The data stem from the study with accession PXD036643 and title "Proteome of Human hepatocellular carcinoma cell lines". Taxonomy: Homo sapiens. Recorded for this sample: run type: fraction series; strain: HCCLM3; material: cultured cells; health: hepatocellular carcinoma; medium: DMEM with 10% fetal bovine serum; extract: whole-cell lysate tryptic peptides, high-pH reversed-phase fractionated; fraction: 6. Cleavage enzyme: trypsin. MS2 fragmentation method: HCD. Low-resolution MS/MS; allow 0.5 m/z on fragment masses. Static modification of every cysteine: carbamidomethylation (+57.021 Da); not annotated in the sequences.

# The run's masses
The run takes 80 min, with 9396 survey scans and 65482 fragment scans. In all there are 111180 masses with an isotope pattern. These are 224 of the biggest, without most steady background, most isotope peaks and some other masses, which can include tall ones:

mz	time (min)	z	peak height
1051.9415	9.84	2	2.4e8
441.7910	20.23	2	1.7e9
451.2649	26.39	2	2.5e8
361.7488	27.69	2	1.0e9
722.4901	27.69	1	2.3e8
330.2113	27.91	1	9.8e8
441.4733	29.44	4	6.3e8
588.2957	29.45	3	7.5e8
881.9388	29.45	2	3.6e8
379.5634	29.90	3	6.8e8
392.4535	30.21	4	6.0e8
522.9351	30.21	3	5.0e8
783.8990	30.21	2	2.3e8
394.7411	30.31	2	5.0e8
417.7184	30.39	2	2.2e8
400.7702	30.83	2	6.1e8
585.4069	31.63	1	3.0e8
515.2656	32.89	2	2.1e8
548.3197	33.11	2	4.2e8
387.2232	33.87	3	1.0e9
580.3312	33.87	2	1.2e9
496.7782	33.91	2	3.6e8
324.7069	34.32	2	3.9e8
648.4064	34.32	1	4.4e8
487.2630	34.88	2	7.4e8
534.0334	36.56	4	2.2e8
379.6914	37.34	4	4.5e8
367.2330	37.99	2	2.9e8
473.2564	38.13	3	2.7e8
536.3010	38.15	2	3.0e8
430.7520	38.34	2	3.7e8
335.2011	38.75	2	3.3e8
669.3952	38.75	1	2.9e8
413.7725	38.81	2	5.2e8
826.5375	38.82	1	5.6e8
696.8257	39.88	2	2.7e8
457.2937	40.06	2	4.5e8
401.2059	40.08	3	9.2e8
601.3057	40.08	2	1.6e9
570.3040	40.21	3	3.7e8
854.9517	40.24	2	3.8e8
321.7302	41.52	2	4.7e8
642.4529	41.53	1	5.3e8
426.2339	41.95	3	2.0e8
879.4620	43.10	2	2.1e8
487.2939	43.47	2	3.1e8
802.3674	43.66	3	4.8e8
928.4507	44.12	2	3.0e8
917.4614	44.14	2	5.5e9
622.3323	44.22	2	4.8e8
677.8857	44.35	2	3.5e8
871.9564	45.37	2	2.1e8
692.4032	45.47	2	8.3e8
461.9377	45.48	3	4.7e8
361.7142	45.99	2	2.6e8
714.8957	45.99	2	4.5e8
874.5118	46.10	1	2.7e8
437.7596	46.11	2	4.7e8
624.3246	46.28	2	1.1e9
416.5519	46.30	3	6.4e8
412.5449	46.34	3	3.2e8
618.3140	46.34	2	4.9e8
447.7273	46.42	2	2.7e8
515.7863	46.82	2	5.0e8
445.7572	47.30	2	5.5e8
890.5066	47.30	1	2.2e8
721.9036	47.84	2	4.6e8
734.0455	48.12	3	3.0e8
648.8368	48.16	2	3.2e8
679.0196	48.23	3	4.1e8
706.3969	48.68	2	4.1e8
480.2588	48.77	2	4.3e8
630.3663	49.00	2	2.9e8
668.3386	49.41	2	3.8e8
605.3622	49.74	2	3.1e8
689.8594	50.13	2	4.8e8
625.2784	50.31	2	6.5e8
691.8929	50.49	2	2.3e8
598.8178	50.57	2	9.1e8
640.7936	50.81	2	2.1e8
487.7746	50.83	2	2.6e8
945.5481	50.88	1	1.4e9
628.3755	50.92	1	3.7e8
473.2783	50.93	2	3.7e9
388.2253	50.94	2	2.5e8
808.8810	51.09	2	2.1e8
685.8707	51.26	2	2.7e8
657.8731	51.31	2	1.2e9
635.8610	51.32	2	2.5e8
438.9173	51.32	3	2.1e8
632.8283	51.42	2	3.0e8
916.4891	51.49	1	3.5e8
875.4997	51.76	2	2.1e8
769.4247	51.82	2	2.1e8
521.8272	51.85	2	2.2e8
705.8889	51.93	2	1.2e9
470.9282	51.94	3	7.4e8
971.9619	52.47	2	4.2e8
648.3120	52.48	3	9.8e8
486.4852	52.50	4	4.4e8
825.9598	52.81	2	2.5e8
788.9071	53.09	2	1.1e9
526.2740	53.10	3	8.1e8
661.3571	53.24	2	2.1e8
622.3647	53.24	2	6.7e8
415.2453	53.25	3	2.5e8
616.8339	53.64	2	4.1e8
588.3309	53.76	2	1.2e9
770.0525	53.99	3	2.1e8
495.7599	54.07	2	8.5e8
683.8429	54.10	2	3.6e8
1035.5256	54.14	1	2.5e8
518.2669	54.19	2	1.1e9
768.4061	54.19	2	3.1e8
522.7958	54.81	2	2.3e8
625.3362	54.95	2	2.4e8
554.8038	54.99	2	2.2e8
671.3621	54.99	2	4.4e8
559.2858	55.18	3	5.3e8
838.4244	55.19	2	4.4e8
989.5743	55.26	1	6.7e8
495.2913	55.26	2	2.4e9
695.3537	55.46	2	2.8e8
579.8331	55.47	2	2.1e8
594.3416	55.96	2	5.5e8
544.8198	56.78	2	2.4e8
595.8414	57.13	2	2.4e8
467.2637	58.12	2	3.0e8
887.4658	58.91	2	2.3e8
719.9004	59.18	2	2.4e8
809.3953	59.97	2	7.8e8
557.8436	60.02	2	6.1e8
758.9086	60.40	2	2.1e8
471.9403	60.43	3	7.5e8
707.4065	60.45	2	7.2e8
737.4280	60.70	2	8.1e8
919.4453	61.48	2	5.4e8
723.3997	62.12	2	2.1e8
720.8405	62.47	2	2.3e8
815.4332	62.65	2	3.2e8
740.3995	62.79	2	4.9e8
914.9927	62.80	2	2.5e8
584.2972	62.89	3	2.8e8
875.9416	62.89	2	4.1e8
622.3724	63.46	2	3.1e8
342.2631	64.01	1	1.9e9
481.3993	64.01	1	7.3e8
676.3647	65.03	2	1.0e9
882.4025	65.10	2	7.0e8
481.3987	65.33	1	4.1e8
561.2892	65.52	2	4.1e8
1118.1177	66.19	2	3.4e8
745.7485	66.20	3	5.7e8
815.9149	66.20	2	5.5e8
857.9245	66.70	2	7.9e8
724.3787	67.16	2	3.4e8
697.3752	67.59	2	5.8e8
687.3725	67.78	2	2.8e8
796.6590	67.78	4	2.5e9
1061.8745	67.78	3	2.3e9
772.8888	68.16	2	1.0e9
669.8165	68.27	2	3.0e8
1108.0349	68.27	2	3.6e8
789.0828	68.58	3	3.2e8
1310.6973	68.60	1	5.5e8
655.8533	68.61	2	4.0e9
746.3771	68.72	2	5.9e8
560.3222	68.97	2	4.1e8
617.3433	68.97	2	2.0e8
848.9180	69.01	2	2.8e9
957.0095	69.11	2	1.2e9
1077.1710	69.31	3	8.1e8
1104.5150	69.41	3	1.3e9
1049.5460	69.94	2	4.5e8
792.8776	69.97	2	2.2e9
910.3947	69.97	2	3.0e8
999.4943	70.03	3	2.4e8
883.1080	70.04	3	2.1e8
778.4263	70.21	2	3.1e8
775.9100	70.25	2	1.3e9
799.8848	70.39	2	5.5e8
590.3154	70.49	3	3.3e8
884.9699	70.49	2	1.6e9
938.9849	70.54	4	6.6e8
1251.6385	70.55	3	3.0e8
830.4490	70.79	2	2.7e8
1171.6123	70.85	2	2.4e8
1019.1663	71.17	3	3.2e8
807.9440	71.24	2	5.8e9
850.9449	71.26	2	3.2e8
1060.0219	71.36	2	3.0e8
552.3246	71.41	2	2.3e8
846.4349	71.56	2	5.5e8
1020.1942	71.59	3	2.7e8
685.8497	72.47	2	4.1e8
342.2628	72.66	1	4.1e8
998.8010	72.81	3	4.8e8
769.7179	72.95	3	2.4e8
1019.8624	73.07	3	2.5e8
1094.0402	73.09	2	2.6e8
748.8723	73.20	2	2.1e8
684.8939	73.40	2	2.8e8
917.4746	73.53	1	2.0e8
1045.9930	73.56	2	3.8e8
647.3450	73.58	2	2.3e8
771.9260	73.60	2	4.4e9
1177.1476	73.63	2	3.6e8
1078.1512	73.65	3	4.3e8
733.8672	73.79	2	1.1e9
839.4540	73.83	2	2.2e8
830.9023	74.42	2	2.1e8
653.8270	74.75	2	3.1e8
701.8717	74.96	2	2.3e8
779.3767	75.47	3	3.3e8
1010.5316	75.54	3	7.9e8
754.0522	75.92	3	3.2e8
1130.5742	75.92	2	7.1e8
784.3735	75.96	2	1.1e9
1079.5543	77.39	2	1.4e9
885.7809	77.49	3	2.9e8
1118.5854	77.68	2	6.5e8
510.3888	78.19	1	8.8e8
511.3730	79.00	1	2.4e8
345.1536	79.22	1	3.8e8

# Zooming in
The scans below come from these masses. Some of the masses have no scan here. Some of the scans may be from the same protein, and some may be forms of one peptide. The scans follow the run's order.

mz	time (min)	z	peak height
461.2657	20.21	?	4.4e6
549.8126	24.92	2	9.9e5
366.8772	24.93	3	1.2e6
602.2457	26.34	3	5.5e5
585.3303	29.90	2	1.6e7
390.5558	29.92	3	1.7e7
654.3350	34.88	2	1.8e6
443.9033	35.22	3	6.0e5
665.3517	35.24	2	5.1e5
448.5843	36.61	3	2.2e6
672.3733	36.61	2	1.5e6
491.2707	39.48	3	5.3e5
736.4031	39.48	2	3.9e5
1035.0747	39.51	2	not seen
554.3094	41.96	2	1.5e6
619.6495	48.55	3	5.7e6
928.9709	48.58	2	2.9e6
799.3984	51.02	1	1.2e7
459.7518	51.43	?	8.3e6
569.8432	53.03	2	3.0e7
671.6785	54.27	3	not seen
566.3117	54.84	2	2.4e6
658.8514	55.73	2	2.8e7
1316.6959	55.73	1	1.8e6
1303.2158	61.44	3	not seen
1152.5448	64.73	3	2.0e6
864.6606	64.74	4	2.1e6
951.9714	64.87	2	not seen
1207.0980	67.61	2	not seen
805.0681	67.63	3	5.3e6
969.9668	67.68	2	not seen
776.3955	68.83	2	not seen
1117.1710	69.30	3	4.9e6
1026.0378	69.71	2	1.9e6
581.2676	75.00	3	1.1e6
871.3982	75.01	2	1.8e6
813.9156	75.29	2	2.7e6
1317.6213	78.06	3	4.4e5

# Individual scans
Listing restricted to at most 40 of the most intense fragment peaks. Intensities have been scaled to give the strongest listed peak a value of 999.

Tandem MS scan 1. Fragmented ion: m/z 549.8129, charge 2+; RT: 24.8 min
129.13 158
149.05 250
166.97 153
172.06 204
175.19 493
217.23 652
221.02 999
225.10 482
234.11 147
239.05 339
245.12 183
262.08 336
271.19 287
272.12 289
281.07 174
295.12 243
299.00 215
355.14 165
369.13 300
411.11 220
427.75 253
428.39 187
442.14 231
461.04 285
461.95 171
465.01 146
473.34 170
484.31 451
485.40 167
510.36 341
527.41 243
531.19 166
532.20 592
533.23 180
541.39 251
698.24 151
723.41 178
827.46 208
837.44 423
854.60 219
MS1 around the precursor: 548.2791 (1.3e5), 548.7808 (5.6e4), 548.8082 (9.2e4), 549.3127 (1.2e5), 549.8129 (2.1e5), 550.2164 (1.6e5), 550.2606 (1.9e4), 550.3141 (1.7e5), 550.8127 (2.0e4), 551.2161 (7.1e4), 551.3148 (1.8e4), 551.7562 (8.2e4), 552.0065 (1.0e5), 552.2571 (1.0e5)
Identified fragments: y1+ = 175.19, a2+ = 217.23, b2+ = 245.12, y2+ = 272.12, y7++ = 427.75, y3+ = 428.39, b4+ = 473.34, y8++ = 484.31, y4-NH3+ = 510.36, y4+ = 527.41, b7+ = 827.46, y7+ = 854.60
Top candidate: MLNNVVRPR
Confidence in the match: high, 99%
From: Protein HTATIP2 (HTATIP2, Q9BUP3)

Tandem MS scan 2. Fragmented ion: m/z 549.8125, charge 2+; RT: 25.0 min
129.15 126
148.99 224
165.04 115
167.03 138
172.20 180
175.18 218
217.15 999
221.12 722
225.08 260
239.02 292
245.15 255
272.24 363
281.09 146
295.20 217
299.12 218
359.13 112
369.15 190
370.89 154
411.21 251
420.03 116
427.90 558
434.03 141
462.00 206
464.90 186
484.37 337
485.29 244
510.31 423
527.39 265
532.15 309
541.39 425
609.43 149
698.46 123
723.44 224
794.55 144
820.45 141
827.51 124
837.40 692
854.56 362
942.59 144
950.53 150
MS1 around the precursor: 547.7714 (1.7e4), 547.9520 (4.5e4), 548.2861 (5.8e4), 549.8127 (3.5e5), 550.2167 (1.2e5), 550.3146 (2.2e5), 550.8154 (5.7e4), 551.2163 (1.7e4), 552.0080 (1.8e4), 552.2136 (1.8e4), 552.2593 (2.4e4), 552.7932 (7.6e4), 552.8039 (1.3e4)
The same precursor as scan 1 and at about the same time. The peaks in common include that scan's b2+, b7+, y1+, y2+, y4+, y7+, y7++ and y8++.
Identified fragments: y1+ = 175.18, a2+ = 217.15, b2+ = 245.15, y2+ = 272.24, b3+ = 359.13, y6++ = 370.89, y3-NH3+ = 411.21, y7++ = 427.90, y8++ = 484.37, y4+ = 527.39, y5-NH3+ = 609.43, y6-NH3+ = 723.44, b7+ = 827.51, y7+ = 854.56
Top candidate: MLNNVVRPR
Confidence in the match: high, 99%
From: Protein HTATIP2 (HTATIP2, Q9BUP3)

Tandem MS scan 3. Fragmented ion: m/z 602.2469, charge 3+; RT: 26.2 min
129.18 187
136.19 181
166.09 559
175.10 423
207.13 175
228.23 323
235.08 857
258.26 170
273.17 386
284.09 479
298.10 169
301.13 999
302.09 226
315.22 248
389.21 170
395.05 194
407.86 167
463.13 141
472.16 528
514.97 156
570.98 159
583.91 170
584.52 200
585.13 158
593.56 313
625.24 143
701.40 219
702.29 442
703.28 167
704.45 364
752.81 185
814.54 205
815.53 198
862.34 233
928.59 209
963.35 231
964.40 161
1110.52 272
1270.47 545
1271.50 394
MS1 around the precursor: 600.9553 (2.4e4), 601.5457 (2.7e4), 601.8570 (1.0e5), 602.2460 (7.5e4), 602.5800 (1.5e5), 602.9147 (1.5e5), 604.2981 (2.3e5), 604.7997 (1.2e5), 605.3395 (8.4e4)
Identified fragments: y1+ = 175.10, a2+ = 273.17, b2+ = 301.13, b7+++ = 315.22, b7-H2O++ = 463.13, y3+ = 472.16, y5+ = 702.29, y5+ isotope = 703.28, y10++ = 704.45, y11++ = 752.81, y6+ = 862.34, y7+ = 963.35, y7+ isotope = 964.40, y8+ = 1110.52, y9+ = 1270.47, y9+ isotope = 1271.50
Top candidate: YHPHCFTCVMCHR
Confidence in the match: high, 99%
From: Lipoma-preferred partner (LPP, Q93052)

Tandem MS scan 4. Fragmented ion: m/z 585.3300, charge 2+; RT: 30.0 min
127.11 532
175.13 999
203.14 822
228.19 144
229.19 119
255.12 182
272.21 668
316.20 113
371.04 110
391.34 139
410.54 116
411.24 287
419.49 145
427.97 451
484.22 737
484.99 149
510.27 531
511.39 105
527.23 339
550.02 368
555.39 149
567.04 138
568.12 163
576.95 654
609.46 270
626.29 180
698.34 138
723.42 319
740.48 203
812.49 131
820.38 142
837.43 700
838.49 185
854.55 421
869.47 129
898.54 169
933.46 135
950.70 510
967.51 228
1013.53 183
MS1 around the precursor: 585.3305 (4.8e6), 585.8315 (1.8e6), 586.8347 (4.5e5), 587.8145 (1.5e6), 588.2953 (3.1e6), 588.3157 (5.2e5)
Relative to scan 1, the neutral mass is about 71.03 Da heavier. The peaks in common include that scan's y2+, y7+, y7++ and y8++. Moved by the same mass: scan 1's b2+ to 316.20 (b3+ here), b7+ to 898.54 (b8+ here).
Identified fragments: y1+ or a2+ = 175.13, b2+ = 203.14, y2-NH3+ = 255.12, y2+ = 272.21, b3+ = 316.20, y6++ = 371.04, y3-NH3+ = 411.24, y7++ = 427.97, y8++ = 484.22, y4+ or b5-NH3+ = 527.23, y9++ = 550.02, y5-NH3+ = 609.46, b6-NH3+ or y5+ = 626.29, y6-NH3+ = 723.42, y6+ = 740.48, y7+ = 854.55, b8+ = 898.54, y8+ = 967.51
Top candidate: AMLNNVVRPR
Confidence in the match: high, 99%
From: Protein HTATIP2 (HTATIP2, Q9BUP3)

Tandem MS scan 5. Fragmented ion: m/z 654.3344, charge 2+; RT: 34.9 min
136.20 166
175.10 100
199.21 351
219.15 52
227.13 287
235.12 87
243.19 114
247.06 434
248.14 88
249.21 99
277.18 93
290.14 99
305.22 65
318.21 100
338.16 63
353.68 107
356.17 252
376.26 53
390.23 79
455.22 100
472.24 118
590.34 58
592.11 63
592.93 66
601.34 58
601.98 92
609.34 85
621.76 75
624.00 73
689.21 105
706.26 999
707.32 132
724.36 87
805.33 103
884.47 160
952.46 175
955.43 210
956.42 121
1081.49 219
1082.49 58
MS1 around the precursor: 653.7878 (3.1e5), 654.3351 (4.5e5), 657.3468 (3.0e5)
Identified fragments: y1+ = 175.10, a2+ = 199.21, b2+ = 227.13, b3-H2O+ = 338.16, y5++ = 353.68, b3+ = 356.17, y3-NH3+ = 455.22, y3+ = 472.24, y4-NH3+ = 592.11, y4+ = 609.34, y5-NH3+ = 689.21, y5+ = 706.26, y5+ isotope = 707.32, y6+ = 805.33, y7+ = 952.46, b8-H2O+ = 955.43, b8-H2O+ isotope = 956.42, y8+ = 1081.49, y8+ isotope = 1082.49
Top candidate: LLEFVPHHCR
Confidence in the match: high, 99%
From: Conserved oligomeric Golgi complex subunit 2 (COG2, Q14746)

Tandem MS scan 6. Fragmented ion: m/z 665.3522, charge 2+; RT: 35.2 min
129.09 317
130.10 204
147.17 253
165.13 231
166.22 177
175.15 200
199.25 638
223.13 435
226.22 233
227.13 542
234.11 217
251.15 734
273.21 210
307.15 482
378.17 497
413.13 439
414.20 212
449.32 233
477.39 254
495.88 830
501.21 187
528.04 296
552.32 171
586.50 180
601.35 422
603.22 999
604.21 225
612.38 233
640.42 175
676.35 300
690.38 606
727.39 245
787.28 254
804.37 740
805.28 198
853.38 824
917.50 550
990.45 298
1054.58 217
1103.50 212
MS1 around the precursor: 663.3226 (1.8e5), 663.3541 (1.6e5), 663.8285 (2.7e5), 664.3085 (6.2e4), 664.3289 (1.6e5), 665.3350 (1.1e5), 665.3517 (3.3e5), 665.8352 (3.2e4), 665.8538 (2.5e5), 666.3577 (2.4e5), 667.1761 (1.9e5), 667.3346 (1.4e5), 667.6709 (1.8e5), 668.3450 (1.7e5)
Identified fragments: y1-H2O+ = 129.09, y1+ = 147.17, a2+ = 199.25, b2+ = 227.13, y2+ = 307.15, y3+ = 378.17, a4+ = 449.32, b4+ = 477.39, y8++ = 495.88, y9++ = 552.32, y5+ = 603.22, y5+ isotope = 604.21, a5+ = 612.38, b5+ = 640.42, y6+ = 690.38, b6+ = 727.39, y7+ = 853.38, y8+ = 990.45, y9+ = 1103.50
Top candidate: LLLHYSPQACK
Confidence in the match: high, 99%
From: Neurobeachin-like protein 2 (NBEAL2, Q6ZNJ1)

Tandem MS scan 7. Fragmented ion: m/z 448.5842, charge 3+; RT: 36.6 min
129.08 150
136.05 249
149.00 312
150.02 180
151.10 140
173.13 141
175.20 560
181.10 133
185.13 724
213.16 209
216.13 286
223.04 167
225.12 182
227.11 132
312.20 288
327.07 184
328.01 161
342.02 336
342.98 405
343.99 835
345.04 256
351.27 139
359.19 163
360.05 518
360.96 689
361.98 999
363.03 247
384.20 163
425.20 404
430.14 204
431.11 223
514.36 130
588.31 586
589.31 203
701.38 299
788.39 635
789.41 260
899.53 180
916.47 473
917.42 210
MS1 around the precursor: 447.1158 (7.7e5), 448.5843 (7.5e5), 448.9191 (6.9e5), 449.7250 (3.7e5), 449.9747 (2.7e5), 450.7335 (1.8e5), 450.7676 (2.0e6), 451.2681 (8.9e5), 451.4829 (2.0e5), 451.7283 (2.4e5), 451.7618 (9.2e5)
Identified fragments: Imm-Y = 136.05, y1+ = 175.20, a2+ = 185.13, b2+ = 213.16, y2+ = 312.20, y5++ = 351.27, y3+ = 425.20, y4+ = 588.31, y4+ isotope = 589.31, y5+ = 701.38, y6+ = 788.39, y6+ isotope = 789.41, y7+ = 916.47, y7+ isotope = 917.42
Top candidate: VLSQQSLYLHR
Confidence in the match: high, 99%
From: Tripartite motif-containing protein 16 (TRIM16, O95361) (or a close relative)

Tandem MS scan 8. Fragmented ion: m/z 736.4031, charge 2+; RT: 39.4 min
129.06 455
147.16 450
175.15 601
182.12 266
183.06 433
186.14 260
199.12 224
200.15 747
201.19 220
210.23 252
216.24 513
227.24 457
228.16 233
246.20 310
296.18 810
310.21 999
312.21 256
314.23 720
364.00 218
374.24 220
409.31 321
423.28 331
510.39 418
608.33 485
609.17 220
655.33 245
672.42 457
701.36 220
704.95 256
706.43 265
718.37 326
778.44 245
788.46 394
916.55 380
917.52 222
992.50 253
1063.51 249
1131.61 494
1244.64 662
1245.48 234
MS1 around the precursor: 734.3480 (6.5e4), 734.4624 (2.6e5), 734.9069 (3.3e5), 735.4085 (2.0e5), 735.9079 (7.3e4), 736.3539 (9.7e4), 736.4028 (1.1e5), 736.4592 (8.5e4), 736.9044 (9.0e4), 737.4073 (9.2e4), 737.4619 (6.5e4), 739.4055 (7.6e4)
Relative to scan 7, this peptide measures about 128.06 Da heavier. Shared peaks include that scan's y1+, y2+, y5+, y6+ and y7+.
Identified fragments: y1+ = 175.15, a2+ = 200.15, b2-H2O+ = 210.23, b2+ = 228.16, y2+ = 312.21, y11++ = 672.42, y5+ = 701.36, y6+ = 788.46, y7+ = 916.55, y7+ isotope = 917.52, y9+ = 1131.61, y10+ = 1244.64, y10+ isotope = 1245.48
Top candidate: QVLSQQSLYLHR
Confidence in the match: high, 99%
From: Tripartite motif-containing protein 16 (TRIM16, O95361) (or a close relative)

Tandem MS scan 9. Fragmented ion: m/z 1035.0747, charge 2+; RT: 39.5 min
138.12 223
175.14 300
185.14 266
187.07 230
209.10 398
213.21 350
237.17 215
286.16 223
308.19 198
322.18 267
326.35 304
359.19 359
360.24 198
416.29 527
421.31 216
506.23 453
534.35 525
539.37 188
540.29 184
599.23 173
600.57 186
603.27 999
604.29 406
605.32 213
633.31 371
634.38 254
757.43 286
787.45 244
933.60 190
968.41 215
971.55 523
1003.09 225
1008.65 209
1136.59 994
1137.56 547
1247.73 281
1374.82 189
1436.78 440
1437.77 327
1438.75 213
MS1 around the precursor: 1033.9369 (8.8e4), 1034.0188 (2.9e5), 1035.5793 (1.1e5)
Identified fragments: y1+ = 175.14, a2+ = 185.14, b2+ = 213.21, y2-NH3+ = 286.16, b3-H2O+ = 308.19, b3+ = 326.35, y3+ = 416.29, b5+ = 534.35, b6+ or y11++ = 633.31, y6+ = 757.43, b8-H2O+ = 787.45, b9+ = 933.60, y8+ = 968.41, y10+ = 1136.59, y10+ isotope = 1137.56, y11-NH3+ = 1247.73, y13+ = 1436.78, y13+ isotope = 1437.77
Top candidate: VILAHVTAQPAPNPEDLKR
Confidence in the match: high, 99%
From: Alpha-2-macroglobulin (A2M, Q7SIH1, Bos taurus), a common contaminant

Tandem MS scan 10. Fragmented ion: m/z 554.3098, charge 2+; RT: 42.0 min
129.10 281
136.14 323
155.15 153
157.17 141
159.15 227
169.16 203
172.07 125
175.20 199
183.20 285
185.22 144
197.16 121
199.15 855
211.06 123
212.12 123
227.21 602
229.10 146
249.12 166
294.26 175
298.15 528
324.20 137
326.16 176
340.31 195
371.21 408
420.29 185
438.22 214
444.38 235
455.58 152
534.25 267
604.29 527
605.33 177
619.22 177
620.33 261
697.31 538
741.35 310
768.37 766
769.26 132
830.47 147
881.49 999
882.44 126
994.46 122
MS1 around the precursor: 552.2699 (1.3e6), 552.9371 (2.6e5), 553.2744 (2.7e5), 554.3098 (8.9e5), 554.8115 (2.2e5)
Identified fragments: Imm-Y = 136.14, y1-H2O+ = 157.17, y1+ = 175.20, a2+ = 199.15, b2+ = 227.21, y2-NH3+ = 229.10, b3+ = 340.31, y4+ = 420.29, y5+ = 534.25, y6+ = 697.31, y7+ = 768.37, y7+ isotope = 769.26, y8+ = 881.49, y8+ isotope = 882.44, y9+ = 994.46
Top candidate: LLLAYNSSAR
Confidence in the match: high, 99%
From: Integrator complex subunit 4 (INTS4, Q96HW7)

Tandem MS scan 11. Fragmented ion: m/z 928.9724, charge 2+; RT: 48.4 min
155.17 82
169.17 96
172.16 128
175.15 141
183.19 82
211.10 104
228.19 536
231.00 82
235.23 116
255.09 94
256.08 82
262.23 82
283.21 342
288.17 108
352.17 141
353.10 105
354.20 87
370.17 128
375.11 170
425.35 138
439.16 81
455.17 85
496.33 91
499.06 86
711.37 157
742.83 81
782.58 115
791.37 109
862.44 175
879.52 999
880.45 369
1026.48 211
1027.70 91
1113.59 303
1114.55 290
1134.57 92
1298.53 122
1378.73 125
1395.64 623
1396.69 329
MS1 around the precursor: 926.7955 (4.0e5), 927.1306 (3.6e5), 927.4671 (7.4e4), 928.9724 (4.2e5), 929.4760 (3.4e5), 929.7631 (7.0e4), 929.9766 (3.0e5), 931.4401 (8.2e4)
Identified fragments: y1+ = 175.15, b2-NH3+ = 211.10, b2+ = 228.19, y2+ = 288.17, b3+ = 375.11, y3+ = 425.35, y4+ = 496.33, y6+ = 711.37, y7+ = 782.58, y8-NH3+ = 862.44, y8+ = 879.52, y8+ isotope = 880.45, y9+ = 1026.48, y10+ = 1113.59, y12+ = 1298.53, y13-NH3+ = 1378.73, y13+ = 1395.64, y13+ isotope = 1396.69
Top candidate: LNFSPGQSFPASQAHLR
Confidence in the match: high, 99%
From: Alpha-2-macroglobulin (A2M, Q7SIH1, Bos taurus), a common contaminant

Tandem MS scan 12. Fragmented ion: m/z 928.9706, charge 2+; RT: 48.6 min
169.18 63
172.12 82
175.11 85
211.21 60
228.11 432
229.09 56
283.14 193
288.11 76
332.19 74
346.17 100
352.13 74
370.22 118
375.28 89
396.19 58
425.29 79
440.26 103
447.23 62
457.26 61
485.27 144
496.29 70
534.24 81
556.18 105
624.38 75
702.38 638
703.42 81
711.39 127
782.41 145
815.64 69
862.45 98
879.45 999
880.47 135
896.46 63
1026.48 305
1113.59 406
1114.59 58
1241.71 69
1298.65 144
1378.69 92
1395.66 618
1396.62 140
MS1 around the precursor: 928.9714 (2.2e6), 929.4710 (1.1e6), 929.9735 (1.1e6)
The same precursor as scan 11 and at about the same time. The peaks in common include scan 11's y4+, y6+, y7+, y8+, y9+, y10+, y12+ and y13+.
Identified fragments: y1+ = 175.11, b2-NH3+ = 211.21, b2+ = 228.11, y2+ = 288.11, b3+ = 375.28, y3+ = 425.29, y8++ = 440.26, y4+ = 496.29, y5+ = 624.38, y6+ = 711.39, y7+ = 782.41, y15++ = 815.64, y8-NH3+ = 862.45, y8+ = 879.45, y8+ isotope = 880.47, y9+ = 1026.48, y10+ = 1113.59, y10+ isotope = 1114.59, y11+ = 1241.71, y12+ = 1298.65, y13-NH3+ = 1378.69, y13+ = 1395.66, y13+ isotope = 1396.62
Top candidate: LNFSPGQSFPASQAHLR
Confidence in the match: high, 99%
From: Alpha-2-macroglobulin (A2M, Q7SIH1, Bos taurus), a common contaminant

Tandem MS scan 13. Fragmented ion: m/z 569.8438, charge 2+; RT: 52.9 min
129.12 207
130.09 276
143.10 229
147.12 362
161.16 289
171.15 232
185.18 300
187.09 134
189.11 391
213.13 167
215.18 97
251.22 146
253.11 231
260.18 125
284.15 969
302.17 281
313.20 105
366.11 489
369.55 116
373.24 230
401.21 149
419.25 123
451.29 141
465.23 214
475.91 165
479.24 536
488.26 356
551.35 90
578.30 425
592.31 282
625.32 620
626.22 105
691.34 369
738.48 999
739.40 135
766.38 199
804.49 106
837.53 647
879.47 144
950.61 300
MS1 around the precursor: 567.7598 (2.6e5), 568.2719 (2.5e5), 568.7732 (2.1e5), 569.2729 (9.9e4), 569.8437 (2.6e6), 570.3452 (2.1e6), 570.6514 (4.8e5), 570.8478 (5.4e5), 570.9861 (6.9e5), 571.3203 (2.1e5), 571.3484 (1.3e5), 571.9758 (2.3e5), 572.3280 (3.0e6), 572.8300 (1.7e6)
Identified fragments: y1-H2O+ = 129.12, y1-NH3+ = 130.09, y1+ = 147.12, a2+ = 161.16, b2-H2O+ = 171.15, b2+ = 189.11, y2+ = 260.18, b3-H2O+ = 284.15, b3+ = 302.17, y5++ = 313.20, y3+ = 373.24, b4+ = 401.21, y7++ = 419.25, y8++ = 475.91, y4+ = 488.26, y5+ = 625.32, y5+ isotope = 626.22, y6+ = 738.48, y6+ isotope = 739.40, b7+ = 766.38, y7+ = 837.53, b8+ = 879.47, y8+ = 950.61
Top candidate: STLVLHDLLK
Confidence in the match: high, 99%
From: Active breakpoint cluster region-related protein (ABR, Q12979) (or a close relative)

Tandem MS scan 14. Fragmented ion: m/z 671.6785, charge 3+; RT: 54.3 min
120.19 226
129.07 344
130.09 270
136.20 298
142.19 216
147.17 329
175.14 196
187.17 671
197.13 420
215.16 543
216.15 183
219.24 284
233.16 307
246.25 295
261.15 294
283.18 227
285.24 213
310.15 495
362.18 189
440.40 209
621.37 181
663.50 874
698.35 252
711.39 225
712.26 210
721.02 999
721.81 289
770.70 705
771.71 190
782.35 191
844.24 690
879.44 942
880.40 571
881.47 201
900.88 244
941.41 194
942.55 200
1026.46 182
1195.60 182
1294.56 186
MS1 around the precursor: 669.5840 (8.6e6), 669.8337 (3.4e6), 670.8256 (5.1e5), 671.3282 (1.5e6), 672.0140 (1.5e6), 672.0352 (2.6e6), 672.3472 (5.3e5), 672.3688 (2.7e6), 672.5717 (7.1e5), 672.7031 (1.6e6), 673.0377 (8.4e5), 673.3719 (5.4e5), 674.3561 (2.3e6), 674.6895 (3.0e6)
Compared with scan 11, this peptide measures about 156.08 Da heavier. Shared peaks include that scan's y1+, y6+, y7+, y8+ and y9+.
Identified fragments: Imm-F = 120.19, a2+ = 129.07, y1+ = 175.14, y8++ = 440.40, y11++ = 621.37, y13++ or b7-NH3+ = 698.35, y6+ = 711.39, y7+ = 782.35, y8+ = 879.44, y8+ isotope = 880.40, y9+ = 1026.46
Top candidate: VGLNFSPGQSFPASQAHLR
Confidence in the match: fairly high, 90%
From: Alpha-2-macroglobulin (A2M, Q7SIH1, Bos taurus), a common contaminant

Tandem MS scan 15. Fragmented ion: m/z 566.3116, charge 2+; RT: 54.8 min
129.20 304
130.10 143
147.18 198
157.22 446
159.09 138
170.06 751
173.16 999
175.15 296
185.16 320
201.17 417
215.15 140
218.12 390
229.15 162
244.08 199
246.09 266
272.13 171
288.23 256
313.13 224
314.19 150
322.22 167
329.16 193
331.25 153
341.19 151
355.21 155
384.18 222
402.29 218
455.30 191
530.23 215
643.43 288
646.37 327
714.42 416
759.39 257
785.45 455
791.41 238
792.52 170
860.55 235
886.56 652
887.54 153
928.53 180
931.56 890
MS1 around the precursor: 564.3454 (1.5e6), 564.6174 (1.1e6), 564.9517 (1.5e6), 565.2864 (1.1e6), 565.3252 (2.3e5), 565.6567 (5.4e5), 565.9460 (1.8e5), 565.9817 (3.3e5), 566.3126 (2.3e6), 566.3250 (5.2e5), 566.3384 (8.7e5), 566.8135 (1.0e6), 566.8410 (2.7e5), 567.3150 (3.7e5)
Identified fragments: y1-H2O+ = 129.20, y1+ = 147.18, a2+ = 218.12, b2-NH3+ = 229.15, b2+ = 246.09, y3-H2O+ = 313.13, y6++ = 322.22, b3-H2O+ = 329.16, y3+ = 331.25, y4-H2O+ = 384.18, y4+ = 402.29, y5+ = 530.23, y6+ = 643.43, y7+ = 714.42, y8+ = 785.45, y9+ = 886.56, y9+ isotope = 887.54
Top candidate: NMTAALQAALK
Confidence in the match: high, 98%
From: Actin-related protein 2/3 complex subunit 5 (ARPC5, O15511)

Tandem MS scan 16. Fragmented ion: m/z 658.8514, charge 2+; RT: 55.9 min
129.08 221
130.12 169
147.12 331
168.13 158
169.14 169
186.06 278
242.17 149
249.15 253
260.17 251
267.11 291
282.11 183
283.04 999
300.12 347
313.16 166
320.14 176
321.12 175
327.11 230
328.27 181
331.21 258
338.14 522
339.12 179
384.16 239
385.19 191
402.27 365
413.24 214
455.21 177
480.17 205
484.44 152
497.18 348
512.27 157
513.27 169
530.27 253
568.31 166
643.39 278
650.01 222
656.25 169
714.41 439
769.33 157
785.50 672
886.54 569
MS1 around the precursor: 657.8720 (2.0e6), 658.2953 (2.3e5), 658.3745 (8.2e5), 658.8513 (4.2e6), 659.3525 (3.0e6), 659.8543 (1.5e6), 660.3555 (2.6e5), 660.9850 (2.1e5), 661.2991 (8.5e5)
Against scan 15, this peptide measures about 185.08 Da heavier. The peaks in common include scan 15's y1+, y3+, y4+, y5+, y6+, y7+, y8+ and y9+.
Identified fragments: y1-H2O+ = 129.08, y1+ = 147.12, b2-H2O+ = 168.13, b2-NH3+ = 169.14, b2+ = 186.06, y2-H2O+ = 242.17, y2+ = 260.17, b3-H2O+ = 282.11, b3-NH3+ = 283.04, b3+ = 300.12, y3-H2O+ = 313.16, y3+ = 331.21, y4-H2O+ = 384.16, y4+ = 402.27, y5-H2O+ = 512.27, y5-NH3+ = 513.27, y5+ = 530.27, y6+ = 643.39, p-H2O++ = 650.01, b7-H2O+ = 656.25, y7+ = 714.41, b8-H2O+ = 769.33, y8+ = 785.50, y9+ = 886.54
Top candidate: QGNMTAALQAALK
Confidence in the match: high, 99%
From: Actin-related protein 2/3 complex subunit 5 (ARPC5, O15511)

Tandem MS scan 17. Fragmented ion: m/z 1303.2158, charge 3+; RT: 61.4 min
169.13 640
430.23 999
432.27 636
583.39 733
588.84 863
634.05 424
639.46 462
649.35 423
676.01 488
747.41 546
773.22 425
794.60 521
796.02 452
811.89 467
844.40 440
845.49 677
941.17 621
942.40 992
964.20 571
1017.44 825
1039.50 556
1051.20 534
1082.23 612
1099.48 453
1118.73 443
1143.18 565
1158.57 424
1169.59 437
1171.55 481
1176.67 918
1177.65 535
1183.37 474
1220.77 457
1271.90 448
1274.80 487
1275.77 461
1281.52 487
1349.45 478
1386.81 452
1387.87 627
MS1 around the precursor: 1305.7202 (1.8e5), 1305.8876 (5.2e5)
Identified fragments: none
Top candidate: not identified

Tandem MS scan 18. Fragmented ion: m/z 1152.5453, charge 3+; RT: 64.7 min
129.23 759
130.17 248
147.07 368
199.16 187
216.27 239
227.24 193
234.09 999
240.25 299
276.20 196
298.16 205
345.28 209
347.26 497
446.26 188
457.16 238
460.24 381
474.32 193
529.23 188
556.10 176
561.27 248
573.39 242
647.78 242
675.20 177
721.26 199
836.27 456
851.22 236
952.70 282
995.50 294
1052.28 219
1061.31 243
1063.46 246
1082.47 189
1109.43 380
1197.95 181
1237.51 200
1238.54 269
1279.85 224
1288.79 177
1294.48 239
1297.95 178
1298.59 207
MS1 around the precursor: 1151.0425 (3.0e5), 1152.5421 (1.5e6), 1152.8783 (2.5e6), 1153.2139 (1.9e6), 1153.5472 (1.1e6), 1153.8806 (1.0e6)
Identified fragments: y1+ = 147.07, y2+ = 234.09, b3+ = 345.28, y3+ = 347.26, b4-NH3+ = 457.16, y4+ = 460.24, b4+ = 474.32, b5+ = 561.27, y5+ = 573.39, b11++ = 647.78, b6+ = 721.26, b7+ = 836.27, b17-H2O++ = 995.50, y11+ = 1063.46, b9+ = 1109.43, b10+ = 1237.51, b11+ = 1294.48, b25++ = 1297.95
Top candidate: KESESCDCLQGFQLTHSLGGGTGSGMGTLLISK
Confidence in the match: high, 99%
From: Tubulin beta-2A chain (TUBB2A, Q13885) (or a close relative)

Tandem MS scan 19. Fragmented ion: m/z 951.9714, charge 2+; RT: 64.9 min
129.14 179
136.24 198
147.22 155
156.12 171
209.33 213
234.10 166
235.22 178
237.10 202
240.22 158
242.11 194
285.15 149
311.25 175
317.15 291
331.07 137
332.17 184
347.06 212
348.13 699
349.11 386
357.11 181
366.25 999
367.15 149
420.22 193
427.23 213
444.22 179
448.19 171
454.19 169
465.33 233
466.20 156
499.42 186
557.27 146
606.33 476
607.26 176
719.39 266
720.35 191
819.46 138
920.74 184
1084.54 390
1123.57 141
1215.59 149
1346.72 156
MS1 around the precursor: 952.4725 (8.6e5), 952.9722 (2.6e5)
Identified fragments: y1-H2O+ = 129.14, Imm-Y = 136.24, y1+ = 147.22, y2-H2O+ = 242.11, y3+ = 317.15, b3-H2O+ = 348.13, b3+ = 366.25, b3+ isotope = 367.15, b4-NH3+ = 448.19, b4+ = 465.33, y5+ = 606.33, y5+ isotope = 607.26, y6+ = 719.39, b8-H2O+ = 819.46, y10+ = 1123.57
Top candidate: NNHVLDSGLAYICEGLK
Confidence in the match: fairly high, 90%
From: Protein phosphatase 1 regulatory subunit 37 (PPP1R37, O75864)

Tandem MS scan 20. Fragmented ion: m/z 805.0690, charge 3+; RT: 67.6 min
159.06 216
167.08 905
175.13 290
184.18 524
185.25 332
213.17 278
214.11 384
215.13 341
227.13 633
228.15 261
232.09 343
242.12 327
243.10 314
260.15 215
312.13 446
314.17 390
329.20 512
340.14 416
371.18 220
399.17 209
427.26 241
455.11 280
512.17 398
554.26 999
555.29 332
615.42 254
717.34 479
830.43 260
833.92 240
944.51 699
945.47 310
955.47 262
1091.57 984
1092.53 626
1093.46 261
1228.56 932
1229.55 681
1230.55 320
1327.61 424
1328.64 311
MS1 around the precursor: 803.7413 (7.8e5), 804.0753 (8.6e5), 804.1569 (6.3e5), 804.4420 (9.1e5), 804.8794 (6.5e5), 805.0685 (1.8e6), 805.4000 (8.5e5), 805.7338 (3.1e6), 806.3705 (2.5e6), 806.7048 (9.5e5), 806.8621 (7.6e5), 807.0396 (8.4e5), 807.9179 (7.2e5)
Identified fragments: y1+ = 175.13, y2-H2O+ = 214.11, y2+ = 232.09, b2+ = 260.15, y3-NH3+ = 312.13, y3+ = 329.20, b3-H2O+ = 371.18, y5+ = 554.26, y5+ isotope = 555.29, y6+ = 717.34, y7+ = 830.43, y14++ = 833.92, y8+ = 944.51, y8+ isotope = 945.47, b9-H2O+ = 955.47, y9+ = 1091.57, y9+ isotope = 1092.53, y10+ = 1228.56, y10+ isotope = 1229.55, y11+ = 1327.61, y11+ isotope = 1328.64
Top candidate: QMETGLSPEIVHFNLYPQPGR
Confidence in the match: high, 99%
From: Endoplasmic reticulum mannosyl-oligosaccharide 1,2-alpha-mannosidase (MAN1B1, Q9UKM7)

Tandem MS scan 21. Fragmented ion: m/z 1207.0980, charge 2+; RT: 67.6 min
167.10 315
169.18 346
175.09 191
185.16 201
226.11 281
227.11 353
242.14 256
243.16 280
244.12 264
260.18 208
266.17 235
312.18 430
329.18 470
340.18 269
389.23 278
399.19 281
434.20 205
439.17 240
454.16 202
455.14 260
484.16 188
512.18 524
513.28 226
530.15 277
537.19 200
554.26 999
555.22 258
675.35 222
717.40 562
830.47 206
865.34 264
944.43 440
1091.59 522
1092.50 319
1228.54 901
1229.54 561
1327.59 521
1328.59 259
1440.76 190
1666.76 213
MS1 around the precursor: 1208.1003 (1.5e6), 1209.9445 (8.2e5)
Same neutral mass as scan 20, in a different charge state and at about the same time. The peaks in common include scan 20's y3+, y5+, y6+, y7+, y8+, y9+, y10+ and y11+.
Identified fragments: y1+ = 175.09, b2-H2O+ = 242.14, b2-NH3+ = 243.16, b2+ = 260.18, y3-NH3+ = 312.18, y3+ = 329.18, b3+ = 389.23, y4-H2O+ = 439.17, b5-NH3+ = 530.15, y5-NH3+ = 537.19, y5+ = 554.26, y5+ isotope = 555.22, y6+ = 717.40, y7+ = 830.47, y8+ = 944.43, y9+ = 1091.59, y9+ isotope = 1092.50, y10+ = 1228.54, y10+ isotope = 1229.54, y11+ = 1327.59, y11+ isotope = 1328.59, y12+ = 1440.76, y14+ = 1666.76
Top candidate: QMETGLSPEIVHFNLYPQPGR
Confidence in the match: high, 99%
From: Endoplasmic reticulum mannosyl-oligosaccharide 1,2-alpha-mannosidase (MAN1B1, Q9UKM7)

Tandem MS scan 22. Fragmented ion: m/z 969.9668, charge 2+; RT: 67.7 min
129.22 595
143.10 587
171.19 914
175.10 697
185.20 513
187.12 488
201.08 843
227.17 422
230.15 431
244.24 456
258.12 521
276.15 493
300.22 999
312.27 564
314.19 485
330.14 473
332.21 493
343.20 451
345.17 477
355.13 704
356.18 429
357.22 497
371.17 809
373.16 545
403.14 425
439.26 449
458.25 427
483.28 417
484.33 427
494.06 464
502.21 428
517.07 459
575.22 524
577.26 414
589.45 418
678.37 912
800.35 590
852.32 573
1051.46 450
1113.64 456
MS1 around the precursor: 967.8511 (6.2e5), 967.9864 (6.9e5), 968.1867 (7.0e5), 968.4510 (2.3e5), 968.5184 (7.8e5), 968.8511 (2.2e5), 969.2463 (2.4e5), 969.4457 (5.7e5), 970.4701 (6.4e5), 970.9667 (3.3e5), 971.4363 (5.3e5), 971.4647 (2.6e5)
Identified fragments: a2+ = 143.10, b2+ = 171.19, y2+ = 276.15, b3+ = 300.22, b4+ = 371.17, b5+ = 484.33, y4+ = 494.06, y6+ = 678.37, y8+ = 852.32, y10+ = 1051.46
Top candidate: AVEALCMLAQSSPSFAEK
Confidence in the match: high, 99%
From: Integrator complex subunit 4 (INTS4, Q96HW7)

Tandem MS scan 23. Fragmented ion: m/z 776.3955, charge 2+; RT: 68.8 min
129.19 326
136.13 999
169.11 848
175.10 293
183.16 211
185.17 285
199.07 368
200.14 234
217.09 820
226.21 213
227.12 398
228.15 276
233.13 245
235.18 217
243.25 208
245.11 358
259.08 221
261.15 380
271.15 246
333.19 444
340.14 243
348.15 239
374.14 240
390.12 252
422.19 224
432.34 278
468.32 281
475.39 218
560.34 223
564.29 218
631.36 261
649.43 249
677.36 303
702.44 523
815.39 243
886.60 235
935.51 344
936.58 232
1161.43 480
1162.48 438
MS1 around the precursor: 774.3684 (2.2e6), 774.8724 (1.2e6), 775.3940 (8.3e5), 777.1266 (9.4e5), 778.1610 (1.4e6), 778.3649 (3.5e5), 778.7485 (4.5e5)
Identified fragments: y1-H2O+ = 129.19, Imm-Y = 136.13, a2+ = 217.09, b2-H2O+ = 227.12, b2+ = 245.11, y2+ = 333.19, b3+ = 374.14, y3+ = 432.34, y4+ = 560.34, y5+ = 631.36, y6+ = 702.44, y7+ = 815.39, y8+ = 886.60
Top candidate: LMEEYAIAAQVWK
Confidence in the match: high, 99%
From: AMP deaminase 3 (AMPD3, Q01432)

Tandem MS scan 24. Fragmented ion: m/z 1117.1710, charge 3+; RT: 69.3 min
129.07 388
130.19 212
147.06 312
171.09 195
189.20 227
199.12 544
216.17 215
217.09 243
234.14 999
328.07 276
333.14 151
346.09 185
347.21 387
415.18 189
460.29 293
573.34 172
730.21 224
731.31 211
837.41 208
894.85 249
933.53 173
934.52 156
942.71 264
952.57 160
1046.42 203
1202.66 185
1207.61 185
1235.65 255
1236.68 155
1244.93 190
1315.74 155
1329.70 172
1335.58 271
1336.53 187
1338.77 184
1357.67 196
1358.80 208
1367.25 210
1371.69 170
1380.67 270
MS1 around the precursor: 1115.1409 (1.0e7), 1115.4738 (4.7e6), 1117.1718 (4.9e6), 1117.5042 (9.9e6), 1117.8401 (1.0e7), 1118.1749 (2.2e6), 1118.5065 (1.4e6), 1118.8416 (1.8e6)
Identified fragments: y1-H2O+ = 129.07, y1+ = 147.06, b2-H2O+ = 199.12, y2-H2O+ = 216.17, b2+ = 217.09, y2+ = 234.14, b3-H2O+ = 328.07, b3+ = 346.09, y3+ = 347.21, b4-H2O+ = 415.18, y4+ = 460.29, y5+ = 573.34, b6+ = 730.21, y18++ = 837.41, b24-H2O++ = 1235.65, b24++ = 1244.93, b26-H2O++ = 1329.70, y15+ = 1335.58, y15+ isotope = 1336.53, b26++ = 1338.77
Top candidate: ESESCDCLQGFQLTHSLGGGTGSGMGTLLISK, carrying a sodium ion in place of a proton (+21.982 Da) at an undetermined site
Confidence in the match: low, 40%
Other contenders: something else - low, 60%
From: Tubulin beta-2A chain (TUBB2A, Q13885) (or a close relative), if the peptide is right

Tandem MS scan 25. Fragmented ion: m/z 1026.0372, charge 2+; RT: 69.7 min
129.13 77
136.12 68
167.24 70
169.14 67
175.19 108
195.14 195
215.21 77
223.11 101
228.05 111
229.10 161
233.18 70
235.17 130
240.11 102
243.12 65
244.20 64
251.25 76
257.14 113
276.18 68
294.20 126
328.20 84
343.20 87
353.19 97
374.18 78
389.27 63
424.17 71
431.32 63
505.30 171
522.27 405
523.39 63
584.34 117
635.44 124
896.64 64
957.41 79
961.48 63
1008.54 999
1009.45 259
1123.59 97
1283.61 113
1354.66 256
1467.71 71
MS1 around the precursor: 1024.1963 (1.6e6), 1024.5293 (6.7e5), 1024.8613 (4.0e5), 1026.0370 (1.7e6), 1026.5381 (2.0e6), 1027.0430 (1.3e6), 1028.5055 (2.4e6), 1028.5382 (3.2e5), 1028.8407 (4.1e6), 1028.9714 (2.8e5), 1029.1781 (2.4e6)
Identified fragments: Imm-Y = 136.12, y1+ = 175.19, b2+ = 229.10, b3+ = 328.20, y4+ = 522.27, y4+ isotope = 523.39, b5+ = 584.34, y5+ = 635.44, y8+ = 1008.54, y8+ isotope = 1009.45, y9+ = 1123.59, y10+ = 1283.61, y11+ = 1354.66, y12+ = 1467.71
Top candidate: IDVQQLACDPYLLPHIR
Confidence in the match: high, 99%
From: Serine/threonine-protein kinase tousled-like 2 (TLK2, Q86UE8)

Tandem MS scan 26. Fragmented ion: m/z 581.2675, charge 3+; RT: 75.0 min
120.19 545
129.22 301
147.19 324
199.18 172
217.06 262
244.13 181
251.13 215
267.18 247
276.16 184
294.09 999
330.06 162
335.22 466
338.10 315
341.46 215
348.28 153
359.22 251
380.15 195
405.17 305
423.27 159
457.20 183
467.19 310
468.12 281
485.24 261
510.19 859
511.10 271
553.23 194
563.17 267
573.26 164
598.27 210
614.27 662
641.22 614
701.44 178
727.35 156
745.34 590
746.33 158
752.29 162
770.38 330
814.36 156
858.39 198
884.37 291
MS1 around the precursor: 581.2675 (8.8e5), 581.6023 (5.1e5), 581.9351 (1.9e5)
Identified fragments: Imm-F = 120.19, y1+ = 147.19, b2-H2O+ = 217.06, y2-H2O+ = 276.16, y2+ = 294.09, b3+ = 348.28, y3-H2O+ = 405.17, y3+ = 423.27, a4+ = 457.20, b4-H2O+ = 467.19, b4+ = 485.24, y4+ = 510.19, y4+ isotope = 511.10, b5+ = 614.27, y5+ = 641.22, b6-H2O+ = 727.35, b6+ = 745.34, b6+ isotope = 746.33, y6-H2O+ = 752.29, y6+ = 770.38, b7+ = 858.39, y7+ = 884.37
Top candidate: FSLHEMLNEMSEFK
Confidence in the match: high, 99%
From: AMP deaminase 3 (AMPD3, Q01432)

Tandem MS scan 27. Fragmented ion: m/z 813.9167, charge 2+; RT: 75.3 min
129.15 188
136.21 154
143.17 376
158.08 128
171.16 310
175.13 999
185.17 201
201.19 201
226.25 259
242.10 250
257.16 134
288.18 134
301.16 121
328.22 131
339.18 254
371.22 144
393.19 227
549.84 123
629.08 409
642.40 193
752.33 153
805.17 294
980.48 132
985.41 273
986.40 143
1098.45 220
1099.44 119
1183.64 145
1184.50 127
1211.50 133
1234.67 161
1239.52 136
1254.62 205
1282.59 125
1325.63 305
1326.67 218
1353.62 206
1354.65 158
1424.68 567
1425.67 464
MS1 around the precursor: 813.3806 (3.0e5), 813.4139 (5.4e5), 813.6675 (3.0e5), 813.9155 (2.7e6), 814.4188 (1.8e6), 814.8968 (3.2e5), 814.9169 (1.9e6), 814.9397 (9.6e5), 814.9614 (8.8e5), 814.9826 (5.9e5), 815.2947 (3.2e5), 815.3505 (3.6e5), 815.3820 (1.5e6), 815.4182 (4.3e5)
Identified fragments: a2+ = 143.17, y1-NH3+ = 158.08, b2+ = 171.16, y1+ = 175.13, b3+ = 242.10, y2-NH3+ = 257.16, y3-NH3+ = 328.22, b4+ = 393.19, y6+ = 642.40, p-H2O++ = 805.17, b9+ = 985.41, b9+ isotope = 986.40, b10+ = 1098.45, b10+ isotope = 1099.44, b11+ = 1211.50, y11+ = 1234.67, a12+ = 1254.62, b12+ = 1282.59, a13+ = 1325.63, b13+ = 1353.62, b13+ isotope = 1354.65, a14+ = 1424.68
Top candidate: AVAEMQFGELLAAVR with a sodium ion in place of a proton (+21.982 Da); the site is not settled
Confidence in the match: fairly high, 90%
From: Tripartite motif-containing protein 16 (TRIM16, O95361)

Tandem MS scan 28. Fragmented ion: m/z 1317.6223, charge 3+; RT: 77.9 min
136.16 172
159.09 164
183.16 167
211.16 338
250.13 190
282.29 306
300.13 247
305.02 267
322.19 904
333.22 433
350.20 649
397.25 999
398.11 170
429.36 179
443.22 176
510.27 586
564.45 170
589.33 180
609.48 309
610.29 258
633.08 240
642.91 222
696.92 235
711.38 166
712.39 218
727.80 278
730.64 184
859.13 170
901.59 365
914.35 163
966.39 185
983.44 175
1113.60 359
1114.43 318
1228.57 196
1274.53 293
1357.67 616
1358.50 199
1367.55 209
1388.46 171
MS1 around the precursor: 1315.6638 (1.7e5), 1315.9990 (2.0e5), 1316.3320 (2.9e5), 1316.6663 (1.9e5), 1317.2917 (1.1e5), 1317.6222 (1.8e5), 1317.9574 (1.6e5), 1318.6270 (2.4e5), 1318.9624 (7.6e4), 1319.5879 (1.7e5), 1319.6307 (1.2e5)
Identified fragments: Imm-Y = 136.16, Imm-W = 159.09, a2+ = 322.19, b2+ = 350.20, y7+ = 901.59, y9+ = 1113.60, y9+ isotope = 1114.43, b22++ = 1228.57, y22++ = 1274.53, y11+ = 1357.67, y11+ isotope = 1358.50
Top candidate: WYIPLADLVFPSPEESEASPQVHPFPDHELEDMK with an M+1 precursor
Confidence in the match: low, 60%
Other contenders: something else - low, 40%
From: Active breakpoint cluster region-related protein (ABR, Q12979), if the peptide is right

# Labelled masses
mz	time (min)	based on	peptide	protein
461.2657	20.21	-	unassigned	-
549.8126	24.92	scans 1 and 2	MLNNVVRPR	HTATIP2
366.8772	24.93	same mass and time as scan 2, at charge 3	MLNNVVRPR	HTATIP2
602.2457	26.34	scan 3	YHPHCFTCVMCHR	LPP
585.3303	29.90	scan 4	AMLNNVVRPR	HTATIP2
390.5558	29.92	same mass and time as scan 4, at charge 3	AMLNNVVRPR	HTATIP2
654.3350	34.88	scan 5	LLEFVPHHCR	COG2
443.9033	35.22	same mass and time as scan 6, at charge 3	LLLHYSPQACK	NBEAL2
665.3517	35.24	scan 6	LLLHYSPQACK	NBEAL2
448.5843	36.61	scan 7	VLSQQSLYLHR	TRIM16 (or a close relative)
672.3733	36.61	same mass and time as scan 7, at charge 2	VLSQQSLYLHR	TRIM16 (or a close relative)
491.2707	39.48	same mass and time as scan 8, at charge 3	QVLSQQSLYLHR	TRIM16 (or a close relative)
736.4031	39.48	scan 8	QVLSQQSLYLHR	TRIM16 (or a close relative)
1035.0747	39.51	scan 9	VILAHVTAQPAPNPEDLKR	A2M of Bos taurus, a contaminant
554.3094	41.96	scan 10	LLLAYNSSAR	INTS4
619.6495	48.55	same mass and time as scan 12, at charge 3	LNFSPGQSFPASQAHLR	A2M of Bos taurus, a contaminant
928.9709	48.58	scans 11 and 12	LNFSPGQSFPASQAHLR	A2M of Bos taurus, a contaminant
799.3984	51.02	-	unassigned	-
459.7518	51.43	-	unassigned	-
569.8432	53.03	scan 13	STLVLHDLLK	ABR (or a close relative)
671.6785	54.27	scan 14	VGLNFSPGQSFPASQAHLR	A2M of Bos taurus, a contaminant
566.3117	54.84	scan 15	NMTAALQAALK	ARPC5
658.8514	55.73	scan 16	QGNMTAALQAALK	ARPC5
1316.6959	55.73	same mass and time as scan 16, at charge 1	QGNMTAALQAALK	ARPC5
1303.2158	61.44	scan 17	unassigned	-
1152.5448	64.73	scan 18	KESESCDCLQGFQLTHSLGGGTGSGMGTLLISK	TUBB2A (or a close relative)
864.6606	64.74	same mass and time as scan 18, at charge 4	KESESCDCLQGFQLTHSLGGGTGSGMGTLLISK	TUBB2A (or a close relative)
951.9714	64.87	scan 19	NNHVLDSGLAYICEGLK	PPP1R37
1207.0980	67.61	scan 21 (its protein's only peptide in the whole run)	QMETGLSPEIVHFNLYPQPGR	MAN1B1 (rests on one peptide)
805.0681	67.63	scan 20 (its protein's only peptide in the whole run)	QMETGLSPEIVHFNLYPQPGR	MAN1B1 (rests on one peptide)
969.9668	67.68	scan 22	AVEALCMLAQSSPSFAEK	INTS4
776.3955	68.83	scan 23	LMEEYAIAAQVWK	AMPD3
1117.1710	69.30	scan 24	ESESCDCLQGFQLTHSLGGGTGSGMGTLLISK, carrying a sodium ion in place of a proton (+21.982 Da) at an undetermined site (only a guess)	TUBB2A (or a close relative), if the peptide is right
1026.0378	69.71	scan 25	IDVQQLACDPYLLPHIR	TLK2
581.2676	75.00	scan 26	FSLHEMLNEMSEFK	AMPD3
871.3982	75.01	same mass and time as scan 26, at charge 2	FSLHEMLNEMSEFK	AMPD3
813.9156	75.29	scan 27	AVAEMQFGELLAAVR with a sodium ion in place of a proton (+21.982 Da); the site is not settled	TRIM16
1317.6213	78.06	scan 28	WYIPLADLVFPSPEESEASPQVHPFPDHELEDMK with an M+1 precursor (uncertain)	ABR, if the peptide is right

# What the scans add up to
- Scans 1, 2 and 4: 2 peptides of Protein HTATIP2 (HTATIP2, Q9BUP3). These scans cover residues 209-218 of its 242 residues.
- Scans 7, 8 and 27: 3 peptides of Tripartite motif-containing protein 16 (TRIM16, O95361). These scans cover residues 213-227 and 417-428 of its 564 residues. 2 of the peptides could also come from a close relative.
- Scans 9, 11, 12 and 14: 3 peptides of Alpha-2-macroglobulin (A2M, Q7SIH1, Bos taurus), a common contaminant. These scans cover residues 568-586 and 1249-1267 of its 1510 residues.
- Scans 10 and 22: 2 peptides of Integrator complex subunit 4 (INTS4, Q96HW7). These scans cover residues 394-411 and 913-922 of its 963 residues.
- Scans 15 and 16: 2 peptides of Actin-related protein 2/3 complex subunit 5 (ARPC5, O15511). These scans cover residues 48-60 of its 151 residues.
- Scans 23 and 26: 2 peptides of AMP deaminase 3 (AMPD3, Q01432). These scans cover residues 285-298 and 675-687 of its 767 residues.